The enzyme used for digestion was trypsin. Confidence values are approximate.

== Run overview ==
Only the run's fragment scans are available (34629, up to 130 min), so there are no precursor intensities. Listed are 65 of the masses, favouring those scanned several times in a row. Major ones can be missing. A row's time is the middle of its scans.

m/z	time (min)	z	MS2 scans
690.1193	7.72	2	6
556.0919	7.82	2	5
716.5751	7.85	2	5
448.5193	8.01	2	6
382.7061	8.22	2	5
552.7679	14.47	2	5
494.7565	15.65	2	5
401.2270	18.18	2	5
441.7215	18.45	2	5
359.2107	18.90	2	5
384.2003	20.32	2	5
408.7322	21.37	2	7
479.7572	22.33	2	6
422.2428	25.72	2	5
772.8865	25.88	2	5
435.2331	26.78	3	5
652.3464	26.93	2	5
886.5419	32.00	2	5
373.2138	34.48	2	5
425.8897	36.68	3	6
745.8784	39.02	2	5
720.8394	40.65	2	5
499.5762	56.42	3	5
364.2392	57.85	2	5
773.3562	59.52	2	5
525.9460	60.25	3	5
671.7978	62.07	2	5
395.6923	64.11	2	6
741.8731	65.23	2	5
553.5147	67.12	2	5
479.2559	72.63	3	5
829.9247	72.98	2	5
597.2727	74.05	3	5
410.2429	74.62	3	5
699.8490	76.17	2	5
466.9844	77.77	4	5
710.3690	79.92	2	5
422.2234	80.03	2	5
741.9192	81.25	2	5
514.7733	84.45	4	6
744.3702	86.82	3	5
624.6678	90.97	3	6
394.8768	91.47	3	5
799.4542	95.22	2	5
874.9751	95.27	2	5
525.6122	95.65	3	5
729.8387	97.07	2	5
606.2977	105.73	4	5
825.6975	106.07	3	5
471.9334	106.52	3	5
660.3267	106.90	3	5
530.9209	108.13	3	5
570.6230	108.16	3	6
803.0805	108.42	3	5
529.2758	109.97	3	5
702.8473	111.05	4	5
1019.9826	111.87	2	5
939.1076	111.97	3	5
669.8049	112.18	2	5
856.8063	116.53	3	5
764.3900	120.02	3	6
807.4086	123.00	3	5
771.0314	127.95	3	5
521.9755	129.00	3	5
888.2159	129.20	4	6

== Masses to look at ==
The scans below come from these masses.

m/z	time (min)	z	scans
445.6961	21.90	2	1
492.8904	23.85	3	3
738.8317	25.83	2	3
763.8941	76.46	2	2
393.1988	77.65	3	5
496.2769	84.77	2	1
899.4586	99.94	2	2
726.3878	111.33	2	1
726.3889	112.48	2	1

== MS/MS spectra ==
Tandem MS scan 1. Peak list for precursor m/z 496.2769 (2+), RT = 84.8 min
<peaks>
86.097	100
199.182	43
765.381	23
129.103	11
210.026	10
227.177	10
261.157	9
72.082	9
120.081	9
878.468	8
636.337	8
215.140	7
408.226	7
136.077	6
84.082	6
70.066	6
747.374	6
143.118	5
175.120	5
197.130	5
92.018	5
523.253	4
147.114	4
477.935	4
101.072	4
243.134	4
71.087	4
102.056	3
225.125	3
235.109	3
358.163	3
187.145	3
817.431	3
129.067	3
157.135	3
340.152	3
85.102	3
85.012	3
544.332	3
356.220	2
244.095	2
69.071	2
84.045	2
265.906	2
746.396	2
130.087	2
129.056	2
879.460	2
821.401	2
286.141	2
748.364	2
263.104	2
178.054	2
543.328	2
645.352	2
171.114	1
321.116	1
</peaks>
Identified fragments:
| m/z | ion |
|---|---|
| 147.114 | y(1) +K |
| 261.157 | y(2) +N |
| 408.226 | y(3) +F |
| 523.253 | y(4) +D |
| 636.337 | y(5) +L |
| 765.381 | y(6) +E |
| 878.468 | y(7) +I |
| 227.177 | b(2) +II |
| 356.220 | b(3) +E |
| 129.103 | y(1)-H2O |
| 130.087 | y(1)-NH3 |
| 747.374 | y(6)-H2O |
| 199.182 | a(2) |
| 215.140 | internal-IE-CO |
| 225.125 | internal-IE-H2O |
| 235.109 | internal-DF-CO |
| 243.134 | internal-IE |
| 263.104 | internal-DF |
| 340.152 | internal-ELD-H2O |
| 358.163 | internal-ELD |
| 84.045 | E-H2O immonium |
| 84.082 | K-NH3 immonium |
| 86.097 | L/I immonium |
| 102.056 | E immonium |
| 120.081 | F immonium |
Best candidate: IIELDFNK, 99%

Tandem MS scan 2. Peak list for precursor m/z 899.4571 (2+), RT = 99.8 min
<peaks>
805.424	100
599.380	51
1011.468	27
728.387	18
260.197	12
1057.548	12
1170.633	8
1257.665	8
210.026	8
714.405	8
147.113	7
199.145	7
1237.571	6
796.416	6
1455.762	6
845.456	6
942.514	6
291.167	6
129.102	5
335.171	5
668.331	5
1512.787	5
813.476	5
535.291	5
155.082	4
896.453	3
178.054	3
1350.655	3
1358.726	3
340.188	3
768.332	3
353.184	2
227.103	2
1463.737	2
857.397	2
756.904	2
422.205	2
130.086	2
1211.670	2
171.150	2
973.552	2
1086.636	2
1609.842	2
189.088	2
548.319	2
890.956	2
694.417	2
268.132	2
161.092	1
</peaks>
Identified fragments:
| m/z | ion |
|---|---|
| 147.113 | y(1) +K |
| 260.197 | y(2) +L |
| 599.380 | y(5) +PEI |
| 714.405 | y(6) +D |
| 813.476 | y(7) +V |
| 942.514 | y(8) +E |
| 1057.548 | y(9) +D |
| 1170.633 | y(10) +L |
| 1257.665 | y(11) +S |
| 1455.762 | y(13) +PT |
| 728.387 | y(13)(2+) |
| 1512.787 | y(14) +G |
| 756.904 | y(14)(2+) |
| 1609.842 | y(15) +P |
| 805.424 | y(15)(2+) |
| 189.088 | b(2) +ST |
| 129.102 | y(1)-H2O |
| 130.086 | y(1)-NH3 |
| 796.416 | y(15)-H2O(2+) |
| 268.132 | b(3)-H2O |
| 422.205 | b(5)-H2O |
| 161.092 | a(2) |
| 890.956 | precursor-NH3(2+) |
| 155.082 | internal-PG |
| 227.103 | internal-PE |
| 340.188 | internal-PEI |
| 353.184 | internal-TPGP |
Best candidate: STPGPTSLDEVDPEILK, 99%
Another precursor seems to contribute: VVLEGTILKPNMVLSGK, charge 2, m/z 899.53; its peaks: b(2) 199.145, y(3) 291.167, y(8) 845.456, y(9) 973.552, y(10) 1086.636

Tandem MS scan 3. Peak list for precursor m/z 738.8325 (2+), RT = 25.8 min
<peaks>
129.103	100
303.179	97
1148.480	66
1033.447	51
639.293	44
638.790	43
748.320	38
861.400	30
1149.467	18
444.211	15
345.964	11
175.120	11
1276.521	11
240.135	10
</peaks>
Identified fragments:
| m/z | ion |
|---|---|
| 175.120 | y(1) +R |
| 303.179 | y(2) +Q |
| 748.320 | y(6) |
| 861.400 | y(7) +I |
| 1033.447 | y(9) +GD |
| 1148.480 | y(10) +D |
| 638.790 | y(11)(2+) +K |
| 444.211 | b(4) |
| 639.293 | y(11)(2+) isotope |
Best candidate: AEKDGDISQDDQR, 99%

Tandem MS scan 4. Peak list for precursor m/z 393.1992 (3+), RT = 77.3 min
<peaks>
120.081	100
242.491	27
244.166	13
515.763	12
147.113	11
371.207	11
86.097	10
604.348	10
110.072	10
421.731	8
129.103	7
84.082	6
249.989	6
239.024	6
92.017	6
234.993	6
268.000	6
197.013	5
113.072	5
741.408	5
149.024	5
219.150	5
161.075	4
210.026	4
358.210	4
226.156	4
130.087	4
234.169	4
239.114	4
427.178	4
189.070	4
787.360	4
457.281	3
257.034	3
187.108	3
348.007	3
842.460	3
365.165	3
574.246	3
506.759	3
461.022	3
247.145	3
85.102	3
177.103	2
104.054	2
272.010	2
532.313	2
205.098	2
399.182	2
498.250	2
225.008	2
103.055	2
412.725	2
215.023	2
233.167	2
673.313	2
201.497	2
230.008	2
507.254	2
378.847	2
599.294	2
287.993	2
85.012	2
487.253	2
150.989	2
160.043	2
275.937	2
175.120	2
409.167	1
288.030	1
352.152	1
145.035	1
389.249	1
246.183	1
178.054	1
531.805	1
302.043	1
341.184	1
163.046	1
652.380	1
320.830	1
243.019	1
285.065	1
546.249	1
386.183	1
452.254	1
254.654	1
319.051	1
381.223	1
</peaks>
Identified fragments:
| m/z | ion |
|---|---|
| 147.113 | y(1) +K |
| 244.166 | y(2) +P |
| 358.210 | y(3) +N |
| 457.281 | y(4) +V |
| 604.348 | y(5) +F |
| 741.408 | y(6) +H |
| 371.207 | y(6)(2+) |
| 842.460 | y(7) +T |
| 421.731 | y(7)(2+) |
| 487.253 | y(8)(2+) +M |
| 515.763 | y(9)(2+) +G |
| 205.098 | b(2) +FG |
| 574.246 | b(5) +MTH |
| 129.103 | y(1)-H2O |
| 130.087 | y(1)-NH3 |
| 226.156 | y(2)-H2O |
| 341.184 | y(3)-NH3 |
| 412.725 | y(7)-H2O(2+) |
| 506.759 | y(9)-H2O(2+) |
| 507.254 | y(9)-NH3(2+) |
| 177.103 | a(2) |
| 546.249 | a(5) |
| 161.075 | internal-GM-CO |
| 189.070 | internal-GM |
| 219.150 | internal-FV-CO |
| 239.114 | internal-TH |
| 247.145 | internal-FV |
| 386.183 | internal-THF |
| 427.178 | internal-GMTH |
| 498.250 | internal-HFVN |
| 84.082 | K-NH3 immonium |
| 104.054 | M immonium |
| 110.072 | H immonium |
| 120.081 | F immonium |
Best candidate: FGMTHFVNPK, 99%

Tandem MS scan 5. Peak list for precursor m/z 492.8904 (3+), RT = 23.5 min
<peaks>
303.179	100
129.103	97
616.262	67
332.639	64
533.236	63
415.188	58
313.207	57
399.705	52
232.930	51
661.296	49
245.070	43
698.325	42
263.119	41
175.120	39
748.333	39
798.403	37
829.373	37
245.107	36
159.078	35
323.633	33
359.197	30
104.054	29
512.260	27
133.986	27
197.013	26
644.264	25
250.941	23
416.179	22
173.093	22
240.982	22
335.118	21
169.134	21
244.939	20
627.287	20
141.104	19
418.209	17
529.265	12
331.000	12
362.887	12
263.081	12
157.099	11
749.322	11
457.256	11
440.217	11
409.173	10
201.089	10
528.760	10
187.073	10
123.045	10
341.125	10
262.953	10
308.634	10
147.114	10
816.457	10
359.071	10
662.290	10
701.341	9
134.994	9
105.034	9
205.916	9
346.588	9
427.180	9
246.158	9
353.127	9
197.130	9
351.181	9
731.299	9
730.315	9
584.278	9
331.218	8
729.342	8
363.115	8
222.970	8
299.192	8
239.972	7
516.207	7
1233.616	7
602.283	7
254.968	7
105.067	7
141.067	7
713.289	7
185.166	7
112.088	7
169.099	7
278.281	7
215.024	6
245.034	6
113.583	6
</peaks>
Same neutral mass as scan 3, at another charge, but 2 min earlier. The peaks in common include that scan's y(1), y(2) and y(6).
Identified fragments:
| m/z | ion |
|---|---|
| 175.120 | y(1) +R |
| 303.179 | y(2) +Q |
| 418.209 | y(3) +D |
| 533.236 | y(4) +D |
| 661.296 | y(5) +Q |
| 748.333 | y(6) +S |
| 201.089 | b(2) +AE |
| 616.262 | b(6) |
| 308.634 | b(6)(2+) |
| 729.342 | b(7) +I |
| 516.207 | y(4)-NH3 |
| 644.264 | y(5)-NH3 |
| 730.315 | y(6)-H2O |
| 731.299 | y(6)-NH3 |
| 427.180 | b(4)-NH3 |
| 173.093 | a(2) |
| 416.179 | internal-KDGD |
| 112.088 | R-NH3 immonium |
Best candidate: AEKDGDISQDDQR, 99%

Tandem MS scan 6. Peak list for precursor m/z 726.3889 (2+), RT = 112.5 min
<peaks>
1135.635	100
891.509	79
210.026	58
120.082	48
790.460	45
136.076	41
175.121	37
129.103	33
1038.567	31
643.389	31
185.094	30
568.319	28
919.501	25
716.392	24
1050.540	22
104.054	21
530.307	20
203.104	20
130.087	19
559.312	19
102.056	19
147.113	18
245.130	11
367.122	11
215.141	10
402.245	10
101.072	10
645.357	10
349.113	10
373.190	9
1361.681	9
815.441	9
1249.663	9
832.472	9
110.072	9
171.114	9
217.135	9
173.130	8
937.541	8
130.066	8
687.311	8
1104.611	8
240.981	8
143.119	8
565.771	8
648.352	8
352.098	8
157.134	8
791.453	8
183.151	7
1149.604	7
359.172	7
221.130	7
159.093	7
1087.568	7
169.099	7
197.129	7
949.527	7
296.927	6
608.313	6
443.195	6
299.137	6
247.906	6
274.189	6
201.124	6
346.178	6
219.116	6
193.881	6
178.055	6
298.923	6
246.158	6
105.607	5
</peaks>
Identified fragments:
| m/z | ion |
|---|---|
| 175.121 | y(1) +R |
| 274.189 | y(2) +V |
| 402.245 | y(3) +Q |
| 530.307 | y(4) +Q |
| 643.389 | y(5) +L |
| 790.460 | y(6) +F |
| 891.509 | y(7) +T |
| 1038.567 | y(8) +F |
| 1135.635 | y(9) +P |
| 568.319 | y(9)(2+) |
| 1249.663 | y(10) +N |
| 203.104 | b(2) +TT |
| 1050.540 | b(9) |
| 559.312 | y(9)-H2O(2+) |
| 185.094 | b(2)-H2O |
| 299.137 | b(3)-H2O |
| 217.135 | internal-PF-CO |
| 245.130 | internal-PF |
| 346.178 | internal-PFT |
| 359.172 | internal-NPF |
| 101.072 | Q immonium |
| 120.082 | F immonium |
Best candidate: TTNPFTFLQQVR, 99%

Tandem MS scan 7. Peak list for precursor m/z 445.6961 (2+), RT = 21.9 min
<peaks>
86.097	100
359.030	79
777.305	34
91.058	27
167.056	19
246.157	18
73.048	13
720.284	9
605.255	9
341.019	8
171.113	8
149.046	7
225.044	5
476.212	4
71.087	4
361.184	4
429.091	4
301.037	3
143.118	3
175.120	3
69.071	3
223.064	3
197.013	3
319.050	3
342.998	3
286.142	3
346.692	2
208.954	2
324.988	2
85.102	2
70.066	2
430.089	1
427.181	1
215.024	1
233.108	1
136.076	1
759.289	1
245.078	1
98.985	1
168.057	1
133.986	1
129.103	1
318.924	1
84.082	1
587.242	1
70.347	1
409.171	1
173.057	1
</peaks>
Identified fragments:
| m/z | ion |
|---|---|
| 175.120 | y(1) +R |
| 246.157 | y(2) +A |
| 361.184 | y(3) +D |
| 476.212 | y(4) +D |
| 605.255 | y(5) +E |
| 720.284 | y(6) +D |
| 777.305 | y(7) +G |
| 171.113 | b(2) +IG |
| 286.142 | b(3) +D |
| 587.242 | y(5)-H2O |
| 759.289 | y(7)-H2O |
| 143.118 | a(2) |
| 173.057 | internal-GD |
| 245.078 | internal-DE |
| 86.097 | L/I immonium |
Best candidate: IGDEDDAR, 99%

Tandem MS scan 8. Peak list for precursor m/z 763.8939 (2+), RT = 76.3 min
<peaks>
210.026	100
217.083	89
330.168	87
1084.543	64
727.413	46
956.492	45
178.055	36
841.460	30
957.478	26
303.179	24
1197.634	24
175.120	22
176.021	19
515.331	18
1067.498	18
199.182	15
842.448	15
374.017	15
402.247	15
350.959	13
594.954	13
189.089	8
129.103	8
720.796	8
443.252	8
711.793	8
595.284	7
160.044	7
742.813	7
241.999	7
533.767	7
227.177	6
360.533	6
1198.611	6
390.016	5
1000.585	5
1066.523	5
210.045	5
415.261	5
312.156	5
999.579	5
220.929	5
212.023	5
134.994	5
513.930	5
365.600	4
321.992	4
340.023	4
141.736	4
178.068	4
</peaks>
Identified fragments:
| m/z | ion |
|---|---|
| 175.120 | y(1) +R |
| 303.179 | y(2) +Q |
| 402.247 | y(3) +V |
| 515.331 | y(4) +L |
| 727.413 | y(6) +PD |
| 841.460 | y(7) +N |
| 956.492 | y(8) +D |
| 1084.543 | y(9) +Q |
| 1197.634 | y(10) +I |
| 217.083 | b(2) +SE |
| 330.168 | b(3) +L |
| 443.252 | b(4) +I |
| 1066.523 | y(9)-H2O |
| 533.767 | y(9)-H2O(2+) |
| 312.156 | b(3)-H2O |
| 189.089 | a(2) |
| 199.182 | internal-LI-CO |
| 227.177 | internal-LI |
Best candidate: SELIQDNPDLVQR, 99%

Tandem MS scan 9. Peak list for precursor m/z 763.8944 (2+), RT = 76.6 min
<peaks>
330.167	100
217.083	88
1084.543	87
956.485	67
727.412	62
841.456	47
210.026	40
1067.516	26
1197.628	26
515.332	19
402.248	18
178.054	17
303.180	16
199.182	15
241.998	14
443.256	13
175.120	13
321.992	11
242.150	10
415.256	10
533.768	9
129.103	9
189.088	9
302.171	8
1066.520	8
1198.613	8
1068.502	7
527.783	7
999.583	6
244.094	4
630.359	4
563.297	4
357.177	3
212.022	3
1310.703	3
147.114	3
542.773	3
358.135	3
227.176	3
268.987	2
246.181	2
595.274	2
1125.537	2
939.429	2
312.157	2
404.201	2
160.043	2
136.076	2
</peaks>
Same precursor as scan 8 and at about the same time. Shared peaks include scan 8's y(2), y(3), y(4), y(6), y(7), y(8), y(9) and y(10).
Identified fragments:
| m/z | ion |
|---|---|
| 175.120 | y(1) +R |
| 303.180 | y(2) +Q |
| 402.248 | y(3) +V |
| 515.332 | y(4) +L |
| 630.359 | y(5) +D |
| 727.412 | y(6) +P |
| 841.456 | y(7) +N |
| 956.485 | y(8) +D |
| 1084.543 | y(9) +Q |
| 542.773 | y(9)(2+) |
| 1197.628 | y(10) +I |
| 1310.703 | y(11) +L |
| 217.083 | b(2) +SE |
| 330.167 | b(3) +L |
| 443.256 | b(4) +I |
| 1125.537 | b(10) |
| 1067.516 | y(9)-NH3 |
| 533.768 | y(9)-H2O(2+) |
| 312.157 | b(3)-H2O |
| 189.088 | a(2) |
| 302.171 | a(3) |
| 415.256 | a(4) |
| 199.182 | internal-LI-CO |
| 227.176 | internal-LI |
| 242.150 | internal-IQ |
| 244.094 | internal-QD |
| 357.177 | internal-IQD |
| 358.135 | internal-QDN |
Best candidate: SELIQDNPDLVQR, 99%

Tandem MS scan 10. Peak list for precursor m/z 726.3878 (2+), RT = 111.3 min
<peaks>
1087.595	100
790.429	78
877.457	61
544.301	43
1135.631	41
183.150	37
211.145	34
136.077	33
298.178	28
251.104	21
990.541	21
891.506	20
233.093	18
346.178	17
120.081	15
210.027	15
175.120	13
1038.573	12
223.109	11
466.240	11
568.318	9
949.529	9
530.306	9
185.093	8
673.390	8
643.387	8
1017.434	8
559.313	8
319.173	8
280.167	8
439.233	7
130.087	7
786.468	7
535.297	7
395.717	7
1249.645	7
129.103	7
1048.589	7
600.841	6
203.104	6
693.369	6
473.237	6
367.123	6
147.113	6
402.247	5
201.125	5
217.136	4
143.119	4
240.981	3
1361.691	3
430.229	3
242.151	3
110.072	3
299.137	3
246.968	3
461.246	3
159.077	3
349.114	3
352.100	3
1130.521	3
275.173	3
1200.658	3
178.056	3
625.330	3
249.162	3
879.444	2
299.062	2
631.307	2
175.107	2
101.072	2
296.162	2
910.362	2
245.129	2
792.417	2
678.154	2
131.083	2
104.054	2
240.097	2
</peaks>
Same precursor as scan 6. Recurring here: that scan's y(1), y(3), y(4), y(5), y(7), y(8), y(9) and y(9)(2+).
Identified fragments:
| m/z | ion |
|---|---|
| 175.120 | y(1) +R |
| 402.247 | y(3) +QV |
| 530.306 | y(4) +Q |
| 643.387 | y(5) +L |
| 891.506 | y(7) +TF |
| 1038.573 | y(8) +F |
| 1135.631 | y(9) +P |
| 568.318 | y(9)(2+) |
| 625.330 | y(10)(2+) +N |
| 203.104 | b(2) +TT |
| 559.313 | y(9)-H2O(2+) |
| 185.093 | b(2)-H2O |
| 299.137 | b(3)-H2O |
| 175.107 | a(2) |
| 101.072 | Q immonium |
| 120.081 | F immonium |
Best candidate: TTNPFTFLQQVR, 98%
Another precursor seems to contribute: YSLPLSPNLFSGR, charge 2, m/z 725.89; its peaks: b(2) 251.104, y(3) 319.173, y(4) 466.240, y(6) 693.369, y(8) 877.457, y(9) 990.541, y(10) 1087.595

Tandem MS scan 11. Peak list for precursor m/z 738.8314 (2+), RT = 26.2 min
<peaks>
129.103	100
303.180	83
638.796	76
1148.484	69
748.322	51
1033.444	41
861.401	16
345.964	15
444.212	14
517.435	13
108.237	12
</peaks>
Same precursor as scan 3 and at about the same time. Recurring here: that scan's b(4), y(2), y(6), y(7), y(9), y(10) and y(11)(2+).
Identified fragments:
| m/z | ion |
|---|---|
| 303.180 | y(2) +QR |
| 748.322 | y(6) |
| 861.401 | y(7) +I |
| 1033.444 | y(9) +GD |
| 1148.484 | y(10) +D |
| 638.796 | y(11)(2+) +K |
| 444.212 | b(4) |
Best candidate: AEKDGDISQDDQR, 99%

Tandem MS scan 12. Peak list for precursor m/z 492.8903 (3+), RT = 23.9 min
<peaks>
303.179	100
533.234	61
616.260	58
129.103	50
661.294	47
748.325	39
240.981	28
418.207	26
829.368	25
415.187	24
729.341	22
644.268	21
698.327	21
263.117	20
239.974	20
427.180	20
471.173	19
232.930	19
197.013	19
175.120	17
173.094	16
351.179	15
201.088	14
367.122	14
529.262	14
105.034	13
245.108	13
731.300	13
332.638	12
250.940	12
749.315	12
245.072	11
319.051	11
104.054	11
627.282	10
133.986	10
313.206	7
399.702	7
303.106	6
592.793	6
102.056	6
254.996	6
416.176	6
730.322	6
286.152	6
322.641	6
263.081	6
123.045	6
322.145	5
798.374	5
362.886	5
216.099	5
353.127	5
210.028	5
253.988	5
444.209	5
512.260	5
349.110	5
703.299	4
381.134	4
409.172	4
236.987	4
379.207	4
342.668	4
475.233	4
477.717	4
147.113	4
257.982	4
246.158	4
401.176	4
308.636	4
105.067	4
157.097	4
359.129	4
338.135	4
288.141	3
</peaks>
Same precursor as scan 5 and at about the same time. Shared peaks include scan 5's b(6)(2+), b(7), y(1), y(2), y(3), y(4), y(5) and y(6).
Identified fragments:
| m/z | ion |
|---|---|
| 175.120 | y(1) +R |
| 303.179 | y(2) +Q |
| 418.207 | y(3) +D |
| 533.234 | y(4) +D |
| 661.294 | y(5) +Q |
| 748.325 | y(6) +S |
| 201.088 | b(2) +AE |
| 444.209 | b(4) +KD |
| 616.260 | b(6) +GD |
| 308.636 | b(6)(2+) |
| 729.341 | b(7) +I |
| 286.152 | y(2)-NH3 |
| 401.176 | y(3)-NH3 |
| 644.268 | y(5)-NH3 |
| 322.145 | y(5)-H2O(2+) |
| 322.641 | y(5)-NH3(2+) |
| 730.322 | y(6)-H2O |
| 731.300 | y(6)-NH3 |
| 427.180 | b(4)-NH3 |
| 798.374 | b(8)-H2O |
| 173.094 | a(2) |
| 216.099 | internal-SQ |
| 416.176 | internal-KDGD |
| 102.056 | E immonium |
Best candidate: AEKDGDISQDDQR, 99%

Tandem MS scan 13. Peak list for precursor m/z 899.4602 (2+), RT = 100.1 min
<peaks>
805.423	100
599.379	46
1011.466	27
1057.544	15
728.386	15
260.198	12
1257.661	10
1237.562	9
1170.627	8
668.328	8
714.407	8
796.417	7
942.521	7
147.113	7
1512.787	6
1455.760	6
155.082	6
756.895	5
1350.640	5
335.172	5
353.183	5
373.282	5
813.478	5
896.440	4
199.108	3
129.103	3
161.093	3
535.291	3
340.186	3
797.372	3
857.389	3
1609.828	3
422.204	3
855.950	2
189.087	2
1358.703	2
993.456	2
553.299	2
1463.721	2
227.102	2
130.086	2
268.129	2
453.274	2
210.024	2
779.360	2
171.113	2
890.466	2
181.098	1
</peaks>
The same precursor as scan 2 and at about the same time. The peaks in common include scan 2's y(10), y(11), y(13), y(13)(2+), y(14), y(14)(2+), y(15) and y(15)(2+).
Identified fragments:
| m/z | ion |
|---|---|
| 147.113 | y(1) +K |
| 260.198 | y(2) +L |
| 373.282 | y(3) +I |
| 599.379 | y(5) +PE |
| 714.407 | y(6) +D |
| 813.478 | y(7) +V |
| 942.521 | y(8) +E |
| 1057.544 | y(9) +D |
| 1170.627 | y(10) +L |
| 1257.661 | y(11) +S |
| 1358.703 | y(12) +T |
| 1455.760 | y(13) +P |
| 728.386 | y(13)(2+) |
| 1512.787 | y(14) +G |
| 756.895 | y(14)(2+) |
| 1609.828 | y(15) +P |
| 805.423 | y(15)(2+) |
| 855.950 | y(16)(2+) +T |
| 189.087 | b(2) +ST |
| 129.103 | y(1)-H2O |
| 130.086 | y(1)-NH3 |
| 796.417 | y(15)-H2O(2+) |
| 268.129 | b(3)-H2O |
| 422.204 | b(5)-H2O |
| 161.093 | a(2) |
| 890.466 | precursor-H2O(2+) |
| 155.082 | internal-PG |
| 171.113 | internal-TP-CO |
| 181.098 | internal-TP-H2O |
| 199.108 | internal-TP |
| 227.102 | internal-PE |
| 340.186 | internal-PEI |
| 353.183 | internal-TPGP |
| 453.274 | internal-PEIL |
| 553.299 | internal-PGPTSL |
Best candidate: STPGPTSLDEVDPEILK, 99%

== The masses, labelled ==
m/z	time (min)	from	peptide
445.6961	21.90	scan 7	IGDEDDAR
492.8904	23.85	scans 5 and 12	AEKDGDISQDDQR
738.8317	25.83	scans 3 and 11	AEKDGDISQDDQR
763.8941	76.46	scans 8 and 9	SELIQDNPDLVQR
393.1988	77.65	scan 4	FGMTHFVNPK
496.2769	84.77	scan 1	IIELDFNK
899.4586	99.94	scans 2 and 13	STPGPTSLDEVDPEILK
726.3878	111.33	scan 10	TTNPFTFLQQVR
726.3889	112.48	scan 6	TTNPFTFLQQVR